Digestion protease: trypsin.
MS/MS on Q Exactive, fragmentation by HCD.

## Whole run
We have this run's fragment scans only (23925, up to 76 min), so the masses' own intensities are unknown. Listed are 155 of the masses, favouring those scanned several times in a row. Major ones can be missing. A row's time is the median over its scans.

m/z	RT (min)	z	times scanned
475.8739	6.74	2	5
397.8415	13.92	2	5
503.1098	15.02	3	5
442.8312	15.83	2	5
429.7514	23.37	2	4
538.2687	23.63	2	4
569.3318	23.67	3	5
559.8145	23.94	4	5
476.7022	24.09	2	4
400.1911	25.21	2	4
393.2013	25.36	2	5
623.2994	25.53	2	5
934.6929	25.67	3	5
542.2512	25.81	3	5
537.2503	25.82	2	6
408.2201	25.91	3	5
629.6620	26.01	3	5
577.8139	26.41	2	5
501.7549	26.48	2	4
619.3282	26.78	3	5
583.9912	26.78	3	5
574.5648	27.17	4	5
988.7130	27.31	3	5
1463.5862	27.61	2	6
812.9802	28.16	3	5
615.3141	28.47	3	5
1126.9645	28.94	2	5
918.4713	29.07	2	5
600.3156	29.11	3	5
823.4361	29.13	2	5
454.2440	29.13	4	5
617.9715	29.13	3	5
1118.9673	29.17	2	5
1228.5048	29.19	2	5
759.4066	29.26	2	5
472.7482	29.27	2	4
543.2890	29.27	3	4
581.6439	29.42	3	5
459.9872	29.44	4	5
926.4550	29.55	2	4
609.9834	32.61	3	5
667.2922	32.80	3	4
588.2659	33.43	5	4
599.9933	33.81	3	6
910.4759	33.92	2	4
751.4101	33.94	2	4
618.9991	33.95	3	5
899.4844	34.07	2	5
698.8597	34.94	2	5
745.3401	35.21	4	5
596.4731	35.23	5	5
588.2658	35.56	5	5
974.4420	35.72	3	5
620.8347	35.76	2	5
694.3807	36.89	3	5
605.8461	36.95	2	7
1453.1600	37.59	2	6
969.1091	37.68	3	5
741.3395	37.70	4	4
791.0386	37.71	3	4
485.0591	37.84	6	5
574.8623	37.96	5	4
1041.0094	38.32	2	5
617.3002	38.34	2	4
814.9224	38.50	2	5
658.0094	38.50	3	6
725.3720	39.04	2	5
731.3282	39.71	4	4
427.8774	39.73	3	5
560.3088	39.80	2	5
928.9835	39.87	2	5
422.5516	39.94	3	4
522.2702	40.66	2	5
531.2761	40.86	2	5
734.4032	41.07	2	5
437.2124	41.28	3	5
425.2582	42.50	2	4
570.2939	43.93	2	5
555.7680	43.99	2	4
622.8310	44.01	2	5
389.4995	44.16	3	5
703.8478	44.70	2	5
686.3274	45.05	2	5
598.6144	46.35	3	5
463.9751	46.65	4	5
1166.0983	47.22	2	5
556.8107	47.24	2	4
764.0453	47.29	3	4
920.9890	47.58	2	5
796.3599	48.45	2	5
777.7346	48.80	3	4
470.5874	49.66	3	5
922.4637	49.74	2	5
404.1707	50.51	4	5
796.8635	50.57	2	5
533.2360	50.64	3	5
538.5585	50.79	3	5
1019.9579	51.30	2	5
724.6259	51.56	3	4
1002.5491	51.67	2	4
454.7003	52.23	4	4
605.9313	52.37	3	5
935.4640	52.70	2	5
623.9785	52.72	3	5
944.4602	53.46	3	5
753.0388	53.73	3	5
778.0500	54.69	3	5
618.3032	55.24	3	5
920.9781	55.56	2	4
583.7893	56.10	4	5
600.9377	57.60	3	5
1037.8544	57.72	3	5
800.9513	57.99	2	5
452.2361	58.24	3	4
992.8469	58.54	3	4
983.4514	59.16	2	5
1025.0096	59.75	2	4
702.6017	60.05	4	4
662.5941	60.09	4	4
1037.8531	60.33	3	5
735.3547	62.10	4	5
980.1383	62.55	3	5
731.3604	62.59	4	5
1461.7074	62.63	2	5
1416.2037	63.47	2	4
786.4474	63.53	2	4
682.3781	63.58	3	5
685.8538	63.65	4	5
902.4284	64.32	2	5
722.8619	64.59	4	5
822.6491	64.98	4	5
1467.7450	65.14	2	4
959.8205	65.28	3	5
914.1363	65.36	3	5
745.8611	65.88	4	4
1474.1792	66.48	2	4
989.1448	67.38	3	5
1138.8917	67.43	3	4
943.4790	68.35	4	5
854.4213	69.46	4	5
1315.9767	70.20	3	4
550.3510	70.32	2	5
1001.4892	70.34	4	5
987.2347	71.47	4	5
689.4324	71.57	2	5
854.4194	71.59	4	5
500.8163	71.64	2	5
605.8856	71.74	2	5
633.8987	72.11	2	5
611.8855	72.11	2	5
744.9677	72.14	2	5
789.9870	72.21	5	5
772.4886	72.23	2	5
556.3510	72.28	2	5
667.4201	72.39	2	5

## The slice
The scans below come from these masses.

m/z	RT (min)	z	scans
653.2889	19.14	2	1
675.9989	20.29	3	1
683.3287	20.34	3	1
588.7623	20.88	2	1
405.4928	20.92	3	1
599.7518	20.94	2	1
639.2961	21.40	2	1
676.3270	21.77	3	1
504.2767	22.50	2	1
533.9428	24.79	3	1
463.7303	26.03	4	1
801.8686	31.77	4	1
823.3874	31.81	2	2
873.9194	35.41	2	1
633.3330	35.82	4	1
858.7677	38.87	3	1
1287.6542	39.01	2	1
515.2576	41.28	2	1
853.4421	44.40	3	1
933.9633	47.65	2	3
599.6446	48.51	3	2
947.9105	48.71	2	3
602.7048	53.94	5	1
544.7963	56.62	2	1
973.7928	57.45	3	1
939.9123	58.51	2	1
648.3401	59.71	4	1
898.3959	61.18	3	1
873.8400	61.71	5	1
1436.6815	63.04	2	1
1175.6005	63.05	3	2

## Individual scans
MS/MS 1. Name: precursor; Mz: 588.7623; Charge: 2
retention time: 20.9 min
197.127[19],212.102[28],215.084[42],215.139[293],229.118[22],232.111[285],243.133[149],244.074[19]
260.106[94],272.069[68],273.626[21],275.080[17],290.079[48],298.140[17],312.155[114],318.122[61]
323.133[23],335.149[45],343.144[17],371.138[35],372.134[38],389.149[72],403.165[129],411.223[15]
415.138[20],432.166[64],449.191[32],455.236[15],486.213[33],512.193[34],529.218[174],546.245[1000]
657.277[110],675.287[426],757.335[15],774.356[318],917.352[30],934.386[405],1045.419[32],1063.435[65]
Plausible peptides: {"LEC[Carbamidomethyl]VEPNC[Carbamidomethyl]R": 0.99}
Fragment ions: 212.10 internal PN, 215.14 a2, 229.12 internal VE, 232.11 internal C[Carbamidomethyl]V-CO, 243.13 b2, 260.11 internal C[Carbamidomethyl]V, 272.07 internal EC[Carbamidomethyl]-H2O, 273.63 y4++, 275.08 internal NC[Carbamidomethyl], 290.08 internal EC[Carbamidomethyl], 318.12 y2-NH3, 335.15 y2, 371.14 internal EC[Carbamidomethyl]V-H2O, 372.13 internal PNC[Carbamidomethyl], 389.15 internal EC[Carbamidomethyl]V, 403.17 b3, 432.17 y3-NH3, 449.19 y3, 529.22 y4-NH3, 546.25 y4, 657.28 y5-H2O, 675.29 y5, 757.34 y6-NH3, 774.36 y6, 917.35 y7-NH3, 934.39 y7, 1045.42 y8-H2O, 1063.44 y8

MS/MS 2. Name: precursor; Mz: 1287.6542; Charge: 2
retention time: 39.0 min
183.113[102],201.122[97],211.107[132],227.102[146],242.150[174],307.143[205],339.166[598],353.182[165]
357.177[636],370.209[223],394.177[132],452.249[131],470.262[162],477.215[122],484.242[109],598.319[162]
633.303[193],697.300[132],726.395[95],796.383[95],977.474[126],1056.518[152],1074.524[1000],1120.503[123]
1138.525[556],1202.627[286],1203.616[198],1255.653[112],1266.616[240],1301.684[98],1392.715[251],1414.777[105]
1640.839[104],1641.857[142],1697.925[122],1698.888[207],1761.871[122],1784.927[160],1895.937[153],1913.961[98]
Plausible peptides: {"EVQLQQSGPELVKPGASVK[Carboxymethyl]M[Oxidation]SC[Carbamidomethyl]K": 0.25, "EVQLQQSGPELVKP[Oxidation]GASVK[Carboxymethyl]MSC[Carbamidomethyl]K": 0.15}
These differ only in where the modification sits.
Fragment ions (top candidate): 201.12 a2, 211.11 b2-H2O, 227.10 internal PE, 242.15 internal QL, 307.14 y2, 339.17 b3-H2O, 357.18 b3, 370.21 internal QLQ, 394.18 y3, 452.25 b4-H2O, 470.26 b4, 477.22 y4-CH4SO, 598.32 b5, 796.38 b7-NH3, 977.47 y9-CH4SO, 1074.52 y10-CH4SO, 1120.50 y10-H2O, 1138.53 y10, 1202.63 y11-CH4SO, 1255.65 prec-CH4SO++, 1266.62 y11, 1301.68 y12-CH4SO, 1414.78 y13-CH4SO, 1761.87 y16, 1784.93 y17-CH4SO

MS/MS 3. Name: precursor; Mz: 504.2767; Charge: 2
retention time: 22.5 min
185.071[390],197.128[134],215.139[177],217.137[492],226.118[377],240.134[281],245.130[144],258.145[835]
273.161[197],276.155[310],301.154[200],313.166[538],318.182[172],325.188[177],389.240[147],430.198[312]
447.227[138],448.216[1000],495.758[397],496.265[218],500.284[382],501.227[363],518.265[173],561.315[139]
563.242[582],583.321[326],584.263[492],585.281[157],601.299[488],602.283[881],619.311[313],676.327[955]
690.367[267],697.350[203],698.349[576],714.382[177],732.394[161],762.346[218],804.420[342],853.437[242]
Plausible peptides: {"[Delta:H(2)C(2)]-KYEATLEK": 0.75}
Fragment ions: 197.13 internal TL-H2O, 215.14 internal TL, 258.15 y2-H2O, 276.16 y2, 301.15 b2-NH3, 318.18 b2, 389.24 y3, 430.20 b3-NH3, 447.23 b3, 495.76 prec-NH3++, 501.23 b4-NH3, 518.27 b4, 561.32 y5, 601.30 b5-H2O, 602.28 b5-NH3, 619.31 b5, 690.37 y6, 714.38 b6-H2O, 732.39 b6, 853.44 y7

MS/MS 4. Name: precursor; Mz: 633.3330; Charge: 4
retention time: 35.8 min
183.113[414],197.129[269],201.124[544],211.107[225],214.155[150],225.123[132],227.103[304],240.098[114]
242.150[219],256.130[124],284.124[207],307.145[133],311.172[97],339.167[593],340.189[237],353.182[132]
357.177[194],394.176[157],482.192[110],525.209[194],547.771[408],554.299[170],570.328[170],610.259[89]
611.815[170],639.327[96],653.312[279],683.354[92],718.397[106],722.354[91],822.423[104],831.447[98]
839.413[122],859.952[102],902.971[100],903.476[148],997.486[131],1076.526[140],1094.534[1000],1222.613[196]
Plausible peptides: {"EVQLQQSGPELVKPGASVK[Methyl]M[Oxidation]SC[Carbamidomethyl]K": 0.30, "EVQLQQSGPELVKP[Oxidation]GASVK[Methyl]MSC[Carbamidomethyl]K": 0.05}
These differ only in where the modification sits.
Fragment ions (top candidate): 201.12 a2, 211.11 b2-H2O, 214.16 internal QL-CO, 227.10 internal PE, 242.15 internal QL, 284.12 internal GPE, 307.15 y2, 339.17 b3-H2O, 340.19 internal PEL, 357.18 b3, 394.18 y3, 547.77 y10++, 554.30 y15+++, 611.82 y11++, 718.40 y6-CH4SO, 822.42 y15-NH3++, 831.45 b16++, 902.97 y17++, 903.48 y17++ isotope, 997.49 y9, 1076.53 y10-H2O, 1094.53 y10, 1222.61 y11

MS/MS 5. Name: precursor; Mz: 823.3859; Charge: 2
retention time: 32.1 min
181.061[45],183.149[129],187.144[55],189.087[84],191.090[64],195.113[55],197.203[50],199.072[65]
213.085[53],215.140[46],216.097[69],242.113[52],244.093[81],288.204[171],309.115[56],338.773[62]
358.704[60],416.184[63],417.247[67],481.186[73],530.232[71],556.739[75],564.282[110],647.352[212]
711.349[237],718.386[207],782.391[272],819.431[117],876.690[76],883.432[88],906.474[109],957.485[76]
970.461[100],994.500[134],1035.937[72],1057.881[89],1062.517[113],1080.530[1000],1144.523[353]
Plausible peptides: {"LTADTSSSTAYMELR": 0.90}
Fragment ions: 187.14 a2, 215.14 b2, 288.20 y2, 417.25 y3, 711.35 y5, 782.39 y6, 883.43 y7, 970.46 y8, 1144.52 y10

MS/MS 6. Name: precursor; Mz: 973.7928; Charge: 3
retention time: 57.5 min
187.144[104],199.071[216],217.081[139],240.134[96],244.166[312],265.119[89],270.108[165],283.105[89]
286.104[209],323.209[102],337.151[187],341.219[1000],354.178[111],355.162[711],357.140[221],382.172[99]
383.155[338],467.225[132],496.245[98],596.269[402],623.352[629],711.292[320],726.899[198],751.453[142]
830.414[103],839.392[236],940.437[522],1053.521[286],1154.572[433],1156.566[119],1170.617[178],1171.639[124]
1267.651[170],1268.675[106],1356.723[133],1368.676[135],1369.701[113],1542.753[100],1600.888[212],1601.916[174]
Plausible peptides: {"ASESVEYYGTSLM[Oxidation]QWYQQKPGQPPK via the M+1 peak": 0.65, "ASESVEYYGTSLM[Oxidation]Q[Deamidated]WYQQKPGQPPK": 0.25}
Deamidation and a 13C precursor both add about 1 Da.
Fragment ions (top candidate): 244.17 y2, 270.11 b3-H2O, 323.21 y3-H2O, 341.22 y3, 357.14 b4-H2O, 623.35 y6, 751.45 y7, 1170.62 y10, 1356.72 y11

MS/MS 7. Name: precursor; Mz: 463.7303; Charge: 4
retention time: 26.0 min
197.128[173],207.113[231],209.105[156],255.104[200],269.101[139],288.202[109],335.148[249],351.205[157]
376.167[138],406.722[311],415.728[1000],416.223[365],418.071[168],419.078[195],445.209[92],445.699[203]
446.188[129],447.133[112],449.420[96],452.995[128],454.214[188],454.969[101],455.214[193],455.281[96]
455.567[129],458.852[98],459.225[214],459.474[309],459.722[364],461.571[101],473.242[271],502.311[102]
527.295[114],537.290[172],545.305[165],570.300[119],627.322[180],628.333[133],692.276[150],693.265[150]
Plausible peptides: {"QLQELEKDEREQLR, carrying a potassium ion in place of a proton (+37.956 Da) at an undetermined site": 0.40}
Fragment ions: 288.20 y2, 351.21 y5++, 406.72 y6-H2O++, 415.73 y6++, 445.21 b7-H2O++, 445.70 b7-NH3++, 454.21 b7++, 459.23 prec-H2O++++, 459.47 prec-NH3++++, 459.72 prec-NH3++++ isotope, 473.24 y7++, 527.30 y4-H2O, 537.29 y8++, 545.31 y4

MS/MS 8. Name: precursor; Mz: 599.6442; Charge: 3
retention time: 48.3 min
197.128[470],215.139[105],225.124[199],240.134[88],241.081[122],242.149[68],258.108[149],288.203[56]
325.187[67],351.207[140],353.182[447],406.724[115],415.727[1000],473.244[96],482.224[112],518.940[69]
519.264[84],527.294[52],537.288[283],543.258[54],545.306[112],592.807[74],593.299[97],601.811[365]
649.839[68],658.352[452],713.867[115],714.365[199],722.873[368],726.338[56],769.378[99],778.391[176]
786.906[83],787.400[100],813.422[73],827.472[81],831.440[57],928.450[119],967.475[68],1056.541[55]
Plausible peptides: {"[Gln->pyro-Glu]-QLQELEKDEREQLR": 0.99}
Fragment ions: 197.13 a2, 225.12 b2, 242.15 internal LQ, 258.11 internal QE, 288.20 y2, 325.19 a3, 351.21 y5++, 353.18 b3, 406.72 y6-H2O++, 415.73 y6++, 473.24 y7++, 482.22 b4, 527.29 y4-H2O, 537.29 y8++, 545.31 y4, 592.81 y9-H2O++, 593.30 y9-NH3++, 601.81 y9++, 649.84 y10-NH3++, 658.35 y10++, 713.87 y11-H2O++, 714.37 y11-NH3++, 722.87 y11++, 778.39 y12-NH3++, 786.91 y12++, 787.40 y12++ isotope, 813.42 y6-NH3, 928.45 y7-NH3, 967.48 b8, 1056.54 y8-NH3

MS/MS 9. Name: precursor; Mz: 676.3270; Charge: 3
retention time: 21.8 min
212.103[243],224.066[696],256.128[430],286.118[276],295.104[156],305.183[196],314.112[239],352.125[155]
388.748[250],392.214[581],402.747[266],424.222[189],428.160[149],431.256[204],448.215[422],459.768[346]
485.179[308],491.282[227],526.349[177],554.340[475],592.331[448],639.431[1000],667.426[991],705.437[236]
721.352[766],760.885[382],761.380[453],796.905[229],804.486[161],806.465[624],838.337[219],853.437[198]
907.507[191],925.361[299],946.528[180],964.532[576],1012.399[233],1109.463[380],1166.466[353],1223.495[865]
Plausible peptides: unassigned

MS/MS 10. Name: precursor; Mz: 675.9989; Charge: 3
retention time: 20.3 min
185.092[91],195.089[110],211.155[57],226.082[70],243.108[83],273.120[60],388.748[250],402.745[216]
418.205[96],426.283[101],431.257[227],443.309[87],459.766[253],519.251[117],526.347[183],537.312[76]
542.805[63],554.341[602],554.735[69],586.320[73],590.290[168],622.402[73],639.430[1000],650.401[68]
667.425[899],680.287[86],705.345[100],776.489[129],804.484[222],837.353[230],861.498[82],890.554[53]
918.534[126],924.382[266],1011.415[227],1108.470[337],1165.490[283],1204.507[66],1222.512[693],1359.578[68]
Plausible peptides: {"RVLGQLHGGPSSC[Carbamidomethyl]SATGADR": 0.99}
Fragment ions: 185.09 internal PS, 195.09 internal HG, 273.12 y2-NH3, 402.75 b7++, 418.21 y4, 426.28 b4, 431.26 b8++, 459.77 b9++, 519.25 y5, 526.35 a5, 537.31 b5-NH3, 542.81 b11-H2O++, 554.34 b5, 554.74 y11++, 586.32 b12-H2O++, 590.29 y6, 639.43 a6, 650.40 b6-NH3, 667.43 b6, 680.29 y14++, 776.49 a7, 804.48 b7, 837.35 y8, 861.50 b8, 918.53 b9, 924.38 y9, 1011.42 y10, 1108.47 y11, 1165.49 y12, 1204.51 y13-H2O, 1222.51 y13, 1359.58 y14

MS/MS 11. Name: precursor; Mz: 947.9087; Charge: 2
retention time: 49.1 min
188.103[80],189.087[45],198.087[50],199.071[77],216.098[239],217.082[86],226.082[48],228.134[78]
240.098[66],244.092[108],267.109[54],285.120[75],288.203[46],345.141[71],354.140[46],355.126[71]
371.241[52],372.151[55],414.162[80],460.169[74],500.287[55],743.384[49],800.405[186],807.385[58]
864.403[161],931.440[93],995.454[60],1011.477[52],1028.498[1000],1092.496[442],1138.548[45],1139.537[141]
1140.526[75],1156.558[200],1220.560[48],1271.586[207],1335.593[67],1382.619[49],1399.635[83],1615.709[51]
Plausible peptides: {"NTSEQDQPMGGWEM[Oxidation]IR": 0.99}
Fragment ions: 188.10 a2, 198.09 b2-H2O, 199.07 b2-NH3, 216.10 b2, 285.12 b3-H2O, 288.20 y2, 345.14 internal SEQ, 371.24 y3-CH4SO, 372.15 internal QDQ, 414.16 b4-H2O, 460.17 internal SEQD, 500.29 y4-CH4SO, 743.38 y6-CH4SO, 800.41 y7-CH4SO, 807.39 y6, 864.40 y7, 995.45 y8, 1028.50 y9-CH4SO, 1092.50 y9, 1156.56 y10-CH4SO, 1220.56 y10, 1271.59 y11-CH4SO, 1335.59 y11

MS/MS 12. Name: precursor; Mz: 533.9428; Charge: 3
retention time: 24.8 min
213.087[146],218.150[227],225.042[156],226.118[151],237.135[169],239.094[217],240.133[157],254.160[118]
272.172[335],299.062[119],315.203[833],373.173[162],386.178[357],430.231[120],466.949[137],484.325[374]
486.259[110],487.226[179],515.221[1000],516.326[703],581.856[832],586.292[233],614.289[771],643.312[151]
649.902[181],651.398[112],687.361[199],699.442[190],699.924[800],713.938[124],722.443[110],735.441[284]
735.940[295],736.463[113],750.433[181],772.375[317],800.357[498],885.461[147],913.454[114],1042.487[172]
Plausible peptides: {"[Carbamidomethyl]-RGDEVWIEKDPAK": 0.40, "RGD[Carbamidomethyl]EVWIEKDPAK": 0.25}
These differ only in where the modification sits.
Fragment ions (top candidate): 218.15 y2, 315.20 y3, 373.17 internal EKD, 386.18 b3, 430.23 y4, 486.26 internal IEKD, 487.23 a4, 515.22 b4, 586.29 a5, 614.29 b5, 643.31 b10++, 687.36 y6, 885.46 a7, 913.45 b7, 1042.49 b8

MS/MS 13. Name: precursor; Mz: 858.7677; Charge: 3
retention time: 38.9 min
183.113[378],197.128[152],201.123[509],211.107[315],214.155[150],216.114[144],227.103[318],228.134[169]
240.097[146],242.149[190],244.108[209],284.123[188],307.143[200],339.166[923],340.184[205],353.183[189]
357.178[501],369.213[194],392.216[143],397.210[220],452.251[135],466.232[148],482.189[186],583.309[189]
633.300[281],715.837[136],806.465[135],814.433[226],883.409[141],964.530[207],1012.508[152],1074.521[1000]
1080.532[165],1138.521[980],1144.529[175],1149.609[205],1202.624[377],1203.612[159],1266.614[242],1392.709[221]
Plausible peptides: {"EVQLQQSGPELVKPGASVK[Carboxymethyl]M[Oxidation]SC[Carbamidomethyl]K": 0.25, "EVQLQQSGPELVKP[Oxidation]GASVK[Carboxymethyl]MSC[Carbamidomethyl]K": 0.05}
These differ only in where the modification sits.
Fragment ions (top candidate): 201.12 a2, 211.11 b2-H2O, 284.12 internal GPE, 307.14 y2, 339.17 b3-H2O, 340.18 internal PEL, 357.18 b3, 397.21 internal GPEL, 452.25 b4-H2O, 1074.52 y10-CH4SO, 1138.52 y10, 1202.62 y11-CH4SO, 1266.61 y11

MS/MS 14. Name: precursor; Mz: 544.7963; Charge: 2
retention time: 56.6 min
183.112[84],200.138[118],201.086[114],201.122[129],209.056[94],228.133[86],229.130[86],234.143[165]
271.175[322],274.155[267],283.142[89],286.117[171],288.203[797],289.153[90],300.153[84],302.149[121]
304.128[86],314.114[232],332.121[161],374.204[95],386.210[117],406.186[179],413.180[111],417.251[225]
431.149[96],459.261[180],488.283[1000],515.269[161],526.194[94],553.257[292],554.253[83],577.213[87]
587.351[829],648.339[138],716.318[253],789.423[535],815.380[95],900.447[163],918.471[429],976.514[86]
Plausible peptides: {"GLEW[Oxidation]VAEIR": 0.90}
Fragment ions: 201.09 internal AE, 271.18 y2-NH3, 274.16 internal W[Oxidation]V-CO, 288.20 y2, 300.15 b3, 302.15 internal W[Oxidation]V, 386.21 y6-H2O++, 417.25 y3, 488.28 y4, 587.35 y5, 789.42 y6, 900.45 y7-H2O, 918.47 y7

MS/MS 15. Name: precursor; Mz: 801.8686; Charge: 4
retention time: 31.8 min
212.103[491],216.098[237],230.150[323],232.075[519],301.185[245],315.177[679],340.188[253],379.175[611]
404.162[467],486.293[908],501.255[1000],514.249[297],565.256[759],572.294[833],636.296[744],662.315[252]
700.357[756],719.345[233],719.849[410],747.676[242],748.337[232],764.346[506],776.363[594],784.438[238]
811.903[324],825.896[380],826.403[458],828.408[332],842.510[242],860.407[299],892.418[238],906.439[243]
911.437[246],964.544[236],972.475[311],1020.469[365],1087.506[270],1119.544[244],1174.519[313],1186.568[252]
Plausible peptides: {"AC[Carbamidomethyl]ATKPEELSVHNNVSTQSN[Deamidated]GSQQAWGM[Oxidation]R": 0.65, "AC[Carbamidomethyl]ATKPEELSVHNNVSTQ[Deamidated]SNGSQQAWGM[Oxidation]R": 0.15, "AC[Carbamidomethyl]ATKPEELSVHNNVSTQSNGSQQAWGM[Oxidation]R via the M+1 peak": 0.05}
Fragment ions (top candidate): 216.10 internal QS, 230.15 internal TK, 232.08 b2, 301.19 internal ATK, 315.18 y3-CH4SO, 379.18 y3, 404.16 b4, 501.26 y4-CH4SO, 514.25 b5-H2O, 565.26 y4, 572.29 y5-CH4SO, 636.30 y5, 662.32 b12++, 719.35 b13++, 764.35 y6, 776.36 b14++, 825.90 b15++, 826.40 b15++ isotope, 828.41 y7-CH4SO, 860.41 b16-H2O++, 892.42 y7, 911.44 b17-NH3++, 1087.51 b10, 1174.52 y11-CH4SO, 1186.57 b11

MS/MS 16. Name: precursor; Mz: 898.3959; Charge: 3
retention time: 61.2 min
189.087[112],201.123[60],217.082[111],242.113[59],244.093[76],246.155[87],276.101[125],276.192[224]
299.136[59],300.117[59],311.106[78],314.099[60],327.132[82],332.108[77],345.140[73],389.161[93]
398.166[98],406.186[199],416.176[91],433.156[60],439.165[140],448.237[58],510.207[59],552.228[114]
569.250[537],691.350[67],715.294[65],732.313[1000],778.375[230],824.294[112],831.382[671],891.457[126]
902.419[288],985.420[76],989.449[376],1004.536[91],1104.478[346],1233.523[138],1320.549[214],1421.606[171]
Plausible peptides: {"SSSTAYM[Oxidation]QLSSLTSEDSAVYYC[Carbamidomethyl]AR": 0.99}
Fragment ions: 189.09 internal ST, 201.12 internal LS, 217.08 internal SE, 244.09 b3-H2O, 246.16 y2, 276.10 internal M[Oxidation]Q, 311.11 internal YM[Oxidation], 314.10 internal SED-H2O, 327.13 internal YY, 332.11 internal SED, 345.14 b4-H2O, 389.16 y3-NH3, 406.19 y3, 416.18 b5-H2O, 433.16 internal TSED, 439.17 internal YM[Oxidation]Q, 552.23 y4-NH3, 569.25 y4, 715.29 y5-NH3, 732.31 y5, 831.38 y6, 902.42 y7, 985.42 b9, 989.45 y8, 1104.48 y9, 1233.52 y10, 1320.55 y11, 1421.61 y12

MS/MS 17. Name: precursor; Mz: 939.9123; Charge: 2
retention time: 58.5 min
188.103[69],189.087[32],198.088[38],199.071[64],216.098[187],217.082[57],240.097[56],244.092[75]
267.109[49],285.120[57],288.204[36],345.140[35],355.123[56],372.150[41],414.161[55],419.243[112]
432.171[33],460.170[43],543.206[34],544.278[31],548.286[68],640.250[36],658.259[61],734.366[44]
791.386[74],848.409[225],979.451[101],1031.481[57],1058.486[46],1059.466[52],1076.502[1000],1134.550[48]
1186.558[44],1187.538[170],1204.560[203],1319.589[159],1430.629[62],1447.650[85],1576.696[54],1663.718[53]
Relative to scan 11, the neutral mass is about 15.99 Da lighter. Shared peaks include scan 11's b2 and y2. Shifted by that mass: scan 11's y6 to 791.39, y7 to 848.41, y8 to 979.45, y9 to 1076.50, y10 to 1204.56.
Plausible peptides: {"NTSEQDQPMGGWEMIR": 0.99}
Fragment ions: 188.10 a2, 189.09 internal TS, 198.09 b2-H2O, 199.07 b2-NH3, 216.10 b2, 217.08 internal SE, 244.09 internal QD, 285.12 b3-H2O, 288.20 y2, 345.14 internal SEQ, 372.15 internal QDQ, 414.16 b4-H2O, 419.24 y3, 432.17 b4, 460.17 internal SEQD, 543.21 b5-NH3, 548.29 y4, 734.37 y5, 791.39 y6, 848.41 y7, 979.45 y8, 1058.49 y9-H2O, 1059.47 y9-NH3, 1076.50 y9, 1186.56 y10-H2O, 1187.54 y10-NH3, 1204.56 y10, 1319.59 y11, 1430.63 y12-NH3, 1447.65 y12, 1576.70 y13, 1663.72 y14

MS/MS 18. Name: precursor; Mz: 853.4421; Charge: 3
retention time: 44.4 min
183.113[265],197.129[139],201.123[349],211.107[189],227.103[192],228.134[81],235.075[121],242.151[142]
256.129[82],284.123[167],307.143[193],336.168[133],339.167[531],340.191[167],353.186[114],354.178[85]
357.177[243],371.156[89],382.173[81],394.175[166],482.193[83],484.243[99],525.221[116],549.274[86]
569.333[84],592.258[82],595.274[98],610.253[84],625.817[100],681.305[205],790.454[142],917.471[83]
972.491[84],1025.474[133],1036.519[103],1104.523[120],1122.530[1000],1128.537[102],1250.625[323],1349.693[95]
Plausible peptides: {"EVQLQQSGPELVKPGASVK[Carboxymethyl]MSC[Carbamidomethyl]K": 0.35}
Fragment ions: 201.12 a2, 211.11 b2-H2O, 227.10 internal PE, 228.13 internal VQ, 242.15 internal QL, 284.12 internal GPE, 307.14 y2, 339.17 b3-H2O, 357.18 b3, 371.16 internal SGPE, 394.18 y3, 525.22 y4, 625.82 y11++, 972.49 y18-NH3++, 1025.47 y9, 1036.52 y19-NH3++, 1104.52 y10-H2O, 1122.53 y10, 1250.63 y11, 1349.69 y12

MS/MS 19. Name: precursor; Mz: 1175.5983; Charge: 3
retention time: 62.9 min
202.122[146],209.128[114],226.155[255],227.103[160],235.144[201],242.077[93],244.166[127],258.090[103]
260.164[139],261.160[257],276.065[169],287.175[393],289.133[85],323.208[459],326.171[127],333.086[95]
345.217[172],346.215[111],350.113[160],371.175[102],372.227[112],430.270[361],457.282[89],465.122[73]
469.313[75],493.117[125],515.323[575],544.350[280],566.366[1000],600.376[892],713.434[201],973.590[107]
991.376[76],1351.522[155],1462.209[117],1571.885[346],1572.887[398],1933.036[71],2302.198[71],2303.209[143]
Plausible peptides: {"TVERKC[Carbamidomethyl]C[Carbamidomethyl]VEC[Carbamidomethyl]PPC[Carbamidomethyl]PAPPVAGPSVFLFPPKPK via the M+3 peak": 0.60}
Fragment ions: 226.16 y2-H2O, 244.17 y2, 469.31 y4, 566.37 y5, 713.43 y6, 973.59 y8

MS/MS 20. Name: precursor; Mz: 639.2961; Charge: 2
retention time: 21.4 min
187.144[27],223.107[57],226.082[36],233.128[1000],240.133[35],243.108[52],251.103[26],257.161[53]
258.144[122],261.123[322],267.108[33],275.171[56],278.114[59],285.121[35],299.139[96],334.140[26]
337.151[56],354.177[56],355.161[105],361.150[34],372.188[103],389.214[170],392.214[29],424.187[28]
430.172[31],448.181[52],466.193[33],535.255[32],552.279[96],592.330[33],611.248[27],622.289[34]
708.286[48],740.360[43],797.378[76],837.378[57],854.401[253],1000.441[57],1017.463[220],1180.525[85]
Plausible peptides: {"PYYGGTSYNQK": 0.99}
Fragment ions: 223.11 internal SY-CO, 233.13 a2, 243.11 internal NQ, 251.10 internal SY, 257.16 y2-H2O, 258.14 y2-NH3, 261.12 b2, 275.17 y2, 278.11 internal YN, 372.19 y3-NH3, 389.21 y3, 424.19 b3, 466.19 internal TSYN, 535.26 y4-NH3, 552.28 y4, 622.29 y5-NH3, 740.36 y6, 797.38 y7, 837.38 y8-NH3, 854.40 y8, 1000.44 y9-NH3, 1017.46 y9, 1180.53 y10

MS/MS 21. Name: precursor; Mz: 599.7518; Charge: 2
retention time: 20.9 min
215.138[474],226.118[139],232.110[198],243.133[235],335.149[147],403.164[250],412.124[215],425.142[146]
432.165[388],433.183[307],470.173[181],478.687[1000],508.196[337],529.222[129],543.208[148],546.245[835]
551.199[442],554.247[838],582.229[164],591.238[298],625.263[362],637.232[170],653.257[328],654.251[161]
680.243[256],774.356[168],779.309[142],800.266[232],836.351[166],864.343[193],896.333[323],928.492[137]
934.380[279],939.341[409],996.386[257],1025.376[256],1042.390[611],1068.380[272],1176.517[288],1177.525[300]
Against scan 1, the neutral mass is about 21.98 Da heavier. The peaks in common include scan 1's y2, y4, y6 and y7. Moved by the same mass: scan 1's b3 to 425.14.
Plausible peptides: {"LEC[Carbamidomethyl]VEPNC[Carbamidomethyl]R, carrying a sodium ion in place of a proton (+21.982 Da) at an undetermined site": 0.90}
Fragment ions: 335.15 y2, 425.14 b3, 432.17 y3-NH3, 529.22 y4-NH3, 543.21 y8++, 546.25 y4, 591.24 prec-NH3++, 625.26 a5, 653.26 b5, 774.36 y6, 934.38 y7, 1068.38 y8-NH3

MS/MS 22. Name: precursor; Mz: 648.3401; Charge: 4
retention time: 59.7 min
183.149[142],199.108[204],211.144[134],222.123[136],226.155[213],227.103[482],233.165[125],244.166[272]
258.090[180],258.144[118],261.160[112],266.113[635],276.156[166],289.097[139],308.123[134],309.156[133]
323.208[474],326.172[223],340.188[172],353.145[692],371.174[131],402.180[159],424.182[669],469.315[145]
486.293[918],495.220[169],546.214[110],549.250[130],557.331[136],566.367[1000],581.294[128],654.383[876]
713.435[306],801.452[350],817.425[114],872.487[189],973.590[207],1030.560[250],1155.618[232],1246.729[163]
Plausible peptides: {"C[Carbamidomethyl]KPC[Carbamidomethyl]IC[Carbamidomethyl]TVPEVSSVFIFPPKPK": 0.90}
Fragment ions: 226.16 y2-H2O, 244.17 y2, 469.32 y4, 546.21 b4, 566.37 y5, 713.44 y6, 973.59 y8, 1246.73 y11

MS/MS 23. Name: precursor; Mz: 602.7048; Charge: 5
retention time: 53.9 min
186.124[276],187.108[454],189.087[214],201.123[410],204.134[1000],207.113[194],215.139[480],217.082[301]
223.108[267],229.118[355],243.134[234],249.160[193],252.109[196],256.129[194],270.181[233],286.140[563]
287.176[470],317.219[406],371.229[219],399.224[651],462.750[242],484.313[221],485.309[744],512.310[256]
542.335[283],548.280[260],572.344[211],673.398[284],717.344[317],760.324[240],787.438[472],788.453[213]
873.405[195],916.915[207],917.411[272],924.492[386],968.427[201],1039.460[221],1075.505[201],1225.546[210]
Plausible peptides: {"LGVEIYSVSTDTHFAHAAWHNTSPAIGK": 0.90}
Fragment ions: 186.12 y2-H2O, 187.11 y2-NH3, 189.09 internal ST, 201.12 internal VE-CO, 204.13 y2, 215.14 internal EI-CO, 217.08 internal TD, 229.12 internal VE, 243.13 internal EI, 252.11 internal HN, 256.13 internal SPA, 270.18 b3, 286.14 internal GVE, 317.22 y3, 371.23 y4-NH3, 399.22 b4, 462.75 y9++, 484.31 a5, 485.31 y5, 512.31 b5, 572.34 y6, 673.40 y7, 787.44 y8, 924.49 y9

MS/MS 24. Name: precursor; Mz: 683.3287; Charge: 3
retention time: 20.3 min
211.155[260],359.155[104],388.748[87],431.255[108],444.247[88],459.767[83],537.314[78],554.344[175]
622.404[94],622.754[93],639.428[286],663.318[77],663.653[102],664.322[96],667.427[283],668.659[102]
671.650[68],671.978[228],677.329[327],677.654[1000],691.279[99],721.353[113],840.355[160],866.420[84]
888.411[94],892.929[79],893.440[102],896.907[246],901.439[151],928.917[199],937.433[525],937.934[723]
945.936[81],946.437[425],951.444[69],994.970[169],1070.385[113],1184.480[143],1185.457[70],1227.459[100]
Plausible peptides: {"RVLGQLHGGPSSC[Carbamidomethyl]SATGADR plus a sodium ion in place of a proton (+21.982 Da), site not determined": 0.40}
Fragment ions: 431.26 b8++, 459.77 b9++, 537.31 b5-NH3, 554.34 b5, 622.75 y13++, 639.43 a6, 667.43 b6, 677.33 prec-H2O+++, 677.65 prec-NH3+++, 691.28 y14++, 840.36 y17++, 896.91 y18++, 928.92 b19-NH3++, 937.43 b19++, 937.93 y19-NH3++, 946.44 y19++, 1227.46 y13-NH3

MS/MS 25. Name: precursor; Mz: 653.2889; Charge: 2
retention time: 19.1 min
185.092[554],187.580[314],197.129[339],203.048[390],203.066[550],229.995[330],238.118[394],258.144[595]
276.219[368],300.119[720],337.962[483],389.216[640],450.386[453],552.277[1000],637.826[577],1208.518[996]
Plausible peptides: {"PSDSETHYNQK": 0.99}
Fragment ions: 185.09 b2, 203.07 internal SD, 258.14 y2-NH3, 300.12 b3, 389.22 y3, 552.28 y4, 1208.52 y10

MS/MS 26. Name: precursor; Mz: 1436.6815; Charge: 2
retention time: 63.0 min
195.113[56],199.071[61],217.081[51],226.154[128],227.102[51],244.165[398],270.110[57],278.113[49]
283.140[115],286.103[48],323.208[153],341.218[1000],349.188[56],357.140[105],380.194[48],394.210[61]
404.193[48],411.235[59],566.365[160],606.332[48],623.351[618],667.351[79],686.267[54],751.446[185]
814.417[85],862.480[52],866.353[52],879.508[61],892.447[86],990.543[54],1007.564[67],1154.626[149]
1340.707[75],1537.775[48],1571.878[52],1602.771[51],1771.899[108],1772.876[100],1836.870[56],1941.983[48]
Plausible peptides: {"ASESVDNYGISFM[Oxidation]N[Deamidated]WFQQKPGQPPK": 0.55, "ASESVDNYGISFM[Oxidation]NWFQQKPGQPPK via the M+1 peak": 0.30}
Deamidation and a 13C precursor both add about 1 Da.
Fragment ions (top candidate): 195.11 internal PP, 199.07 internal SE-H2O, 217.08 internal SE, 226.15 y2-H2O, 244.17 y2, 270.11 b3-H2O, 278.11 internal NY, 283.14 internal PGQ, 323.21 y3-H2O, 341.22 y3, 357.14 b4-H2O, 380.19 internal PGQP, 404.19 internal FQQ, 411.24 internal QKPG, 623.35 y6, 686.27 b7-NH3, 751.45 y7, 862.48 y8-NH3, 866.35 b8, 879.51 y8, 990.54 y9-NH3, 1007.56 y9, 1154.63 y10, 1340.71 y11, 1602.77 y13, 1772.88 y15-CH4SO, 1836.87 y15

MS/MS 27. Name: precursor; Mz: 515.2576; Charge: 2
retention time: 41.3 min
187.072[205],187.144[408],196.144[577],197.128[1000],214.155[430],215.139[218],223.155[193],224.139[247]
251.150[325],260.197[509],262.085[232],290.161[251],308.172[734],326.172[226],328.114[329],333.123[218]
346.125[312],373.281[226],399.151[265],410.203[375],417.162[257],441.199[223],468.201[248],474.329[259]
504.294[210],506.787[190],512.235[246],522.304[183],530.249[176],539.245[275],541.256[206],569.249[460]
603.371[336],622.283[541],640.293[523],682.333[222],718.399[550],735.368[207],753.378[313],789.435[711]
Plausible peptides: {"TC[Carbamidomethyl]AVHITLD": 0.35}
Fragment ions: 262.09 b2, 333.12 b3, 541.26 a5, 569.25 b5, 682.33 b6

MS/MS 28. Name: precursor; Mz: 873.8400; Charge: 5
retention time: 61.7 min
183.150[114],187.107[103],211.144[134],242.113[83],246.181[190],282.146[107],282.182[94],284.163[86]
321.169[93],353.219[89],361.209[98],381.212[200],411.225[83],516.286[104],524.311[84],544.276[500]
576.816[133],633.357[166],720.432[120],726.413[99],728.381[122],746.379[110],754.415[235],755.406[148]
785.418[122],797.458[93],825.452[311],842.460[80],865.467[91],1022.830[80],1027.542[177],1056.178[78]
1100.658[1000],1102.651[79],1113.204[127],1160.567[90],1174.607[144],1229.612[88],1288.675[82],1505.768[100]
Plausible peptides: {"AVQAHYLRSPSPSQYSM[Oxidation]VSDAETESIFMEPIHLSSAIAAK": 0.20, "RDPVSSQYSSFLFWRM[Oxidation]PIPELDLSELEGLGLSDTATYK via the M+1 peak": 0.20, "M[Oxidation]SLGGGRPYTPSPQVGTIPERPGWSGTPSPQGAEMRGGRSPR": 0.10}
The evidence is split between these peptides.
Fragment ions (top candidate): 282.15 b3-NH3, 1505.77 b14-NH3

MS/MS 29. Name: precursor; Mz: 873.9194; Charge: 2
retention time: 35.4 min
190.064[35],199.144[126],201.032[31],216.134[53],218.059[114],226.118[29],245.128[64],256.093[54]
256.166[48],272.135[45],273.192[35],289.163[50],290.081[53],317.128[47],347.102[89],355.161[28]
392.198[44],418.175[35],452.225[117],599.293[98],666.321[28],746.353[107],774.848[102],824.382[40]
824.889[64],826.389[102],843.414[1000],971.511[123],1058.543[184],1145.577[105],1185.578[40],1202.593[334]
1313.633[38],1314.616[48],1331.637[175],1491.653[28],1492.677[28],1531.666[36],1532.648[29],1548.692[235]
Plausible peptides: {"VVGC[Carbamidomethyl]EGSSKPFFYNR": 0.99}
Fragment ions: 190.06 internal GC[Carbamidomethyl]-CO, 199.14 b2, 216.13 internal SK, 218.06 internal GC[Carbamidomethyl], 245.13 internal PF, 256.17 b3, 272.14 y2-NH3, 289.16 y2, 290.08 internal C[Carbamidomethyl]E, 317.13 internal VGC[Carbamidomethyl], 347.10 internal GC[Carbamidomethyl]E, 392.20 internal PFF, 452.23 y3, 599.29 y4, 666.32 y11++, 774.85 y13++, 824.38 y14++, 824.89 y14++ isotope, 826.39 y6-NH3, 843.41 y6, 971.51 y7, 1058.54 y8, 1145.58 y9, 1185.58 y10-NH3, 1202.59 y10, 1313.63 y11-H2O, 1314.62 y11-NH3, 1331.64 y11, 1531.67 y13-NH3, 1548.69 y13

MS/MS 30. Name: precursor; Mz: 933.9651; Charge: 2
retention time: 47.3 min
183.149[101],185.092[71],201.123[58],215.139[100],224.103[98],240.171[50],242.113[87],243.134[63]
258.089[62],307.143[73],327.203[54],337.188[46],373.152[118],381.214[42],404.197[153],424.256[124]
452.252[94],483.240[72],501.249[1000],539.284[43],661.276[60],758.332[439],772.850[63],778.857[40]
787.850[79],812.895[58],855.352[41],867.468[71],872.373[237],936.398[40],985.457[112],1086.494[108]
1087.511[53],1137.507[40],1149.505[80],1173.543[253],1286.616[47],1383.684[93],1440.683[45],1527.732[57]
Plausible peptides: {"LEPSGPISTINPC[Carbamidomethyl]PPC[Carbamidomethyl]K": 0.99}
Fragment ions: 185.09 internal PS, 201.12 internal IS, 215.14 a2, 224.10 internal PSG-H2O, 242.11 internal PSG, 243.13 b2, 258.09 internal PC[Carbamidomethyl], 307.14 y2, 404.20 y3, 452.25 internal PSGPI, 483.24 y4-H2O, 501.25 y4, 539.28 internal PSGPIS, 661.28 y5, 758.33 y6, 812.90 y15++, 855.35 y7-NH3, 872.37 y7, 985.46 y8, 1086.49 y9, 1173.54 y10, 1286.62 y11, 1383.68 y12, 1440.68 y13, 1527.73 y14

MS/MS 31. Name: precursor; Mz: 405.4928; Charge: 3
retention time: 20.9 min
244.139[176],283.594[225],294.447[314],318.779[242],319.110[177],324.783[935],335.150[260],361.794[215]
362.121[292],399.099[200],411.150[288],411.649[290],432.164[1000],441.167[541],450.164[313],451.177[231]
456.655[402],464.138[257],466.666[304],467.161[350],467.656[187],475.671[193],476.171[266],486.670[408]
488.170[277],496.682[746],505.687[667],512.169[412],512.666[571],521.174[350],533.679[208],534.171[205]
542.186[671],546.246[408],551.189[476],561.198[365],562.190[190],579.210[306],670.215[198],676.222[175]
Against scan 21, the neutral mass is about 15.97 Da heavier. The peaks in common include scan 21's y2 and y4. Moved by the same mass, divided by the ion's charge: that scan's y8++ to 551.19.
Plausible peptides: {"LEC[Carbamidomethyl]VEPNC[Carbamidomethyl]R with a calcium ion in place of two protons (+37.947 Da); the site is not settled": 0.90}
Fragment ions: 324.78 y7+++, 335.15 y2, 432.16 y3-NH3, 486.67 y7++, 542.19 y8-H2O++, 546.25 y4, 551.19 y8++

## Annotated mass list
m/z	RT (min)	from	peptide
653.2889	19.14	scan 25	PSDSETHYNQK
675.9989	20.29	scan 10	RVLGQLHGGPSSC[Carbamidomethyl]SATGADR
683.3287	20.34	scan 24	RVLGQLHGGPSSC[Carbamidomethyl]SATGADR with a sodium ion in place of a proton (+21.982 Da) (unlocalised) (only a guess)
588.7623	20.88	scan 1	LEC[Carbamidomethyl]VEPNC[Carbamidomethyl]R
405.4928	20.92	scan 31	LEC[Carbamidomethyl]VEPNC[Carbamidomethyl]R + a calcium ion in place of two protons (+37.947 Da) (site open)
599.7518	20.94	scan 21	LEC[Carbamidomethyl]VEPNC[Carbamidomethyl]R and a sodium ion in place of a proton (+21.982 Da), position not fixed by the fragments
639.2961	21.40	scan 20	PYYGGTSYNQK
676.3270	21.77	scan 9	unknown
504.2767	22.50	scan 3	[Delta:H(2)C(2)]-KYEATLEK (uncertain)
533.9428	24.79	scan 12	[Carbamidomethyl]-RGDEVWIEKDPAK (only a guess)
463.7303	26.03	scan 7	QLQELEKDEREQLR, carrying a potassium ion in place of a proton (+37.956 Da) at an undetermined site (only a guess)
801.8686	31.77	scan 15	AC[Carbamidomethyl]ATKPEELSVHNNVSTQSN[Deamidated]GSQQAWGM[Oxidation]R (modification uncertain)
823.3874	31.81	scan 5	LTADTSSSTAYMELR
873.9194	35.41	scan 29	VVGC[Carbamidomethyl]EGSSKPFFYNR
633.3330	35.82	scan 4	EVQLQQSGPELVKPGASVK[Methyl]M[Oxidation]SC[Carbamidomethyl]K (only a guess)
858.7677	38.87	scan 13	EVQLQQSGPELVKPGASVK[Carboxymethyl]M[Oxidation]SC[Carbamidomethyl]K (only a guess)
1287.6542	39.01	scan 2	EVQLQQSGPELVKPGASVK[Carboxymethyl]M[Oxidation]SC[Carbamidomethyl]K (only a guess)
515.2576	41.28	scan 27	TC[Carbamidomethyl]AVHITLD (only a guess)
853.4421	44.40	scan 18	EVQLQQSGPELVKPGASVK[Carboxymethyl]MSC[Carbamidomethyl]K (only a guess)
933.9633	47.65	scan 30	LEPSGPISTINPC[Carbamidomethyl]PPC[Carbamidomethyl]K
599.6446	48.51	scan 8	[Gln->pyro-Glu]-QLQELEKDEREQLR
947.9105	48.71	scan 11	NTSEQDQPMGGWEM[Oxidation]IR
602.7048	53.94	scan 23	LGVEIYSVSTDTHFAHAAWHNTSPAIGK
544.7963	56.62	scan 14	GLEW[Oxidation]VAEIR
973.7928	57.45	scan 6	ASESVEYYGTSLM[Oxidation]QWYQQKPGQPPK via the M+1 peak (uncertain)
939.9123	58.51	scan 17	NTSEQDQPMGGWEMIR
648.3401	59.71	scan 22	C[Carbamidomethyl]KPC[Carbamidomethyl]IC[Carbamidomethyl]TVPEVSSVFIFPPKPK
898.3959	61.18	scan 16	SSSTAYM[Oxidation]QLSSLTSEDSAVYYC[Carbamidomethyl]AR
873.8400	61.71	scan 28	AVQAHYLRSPSPSQYSM[Oxidation]VSDAETESIFMEPIHLSSAIAAK (only a guess)
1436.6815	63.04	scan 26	ASESVDNYGISFM[Oxidation]N[Deamidated]WFQQKPGQPPK (uncertain)
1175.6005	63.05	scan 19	TVERKC[Carbamidomethyl]C[Carbamidomethyl]VEC[Carbamidomethyl]PPC[Carbamidomethyl]PAPPVAGPSVFLFPPKPK via the M+3 peak (uncertain)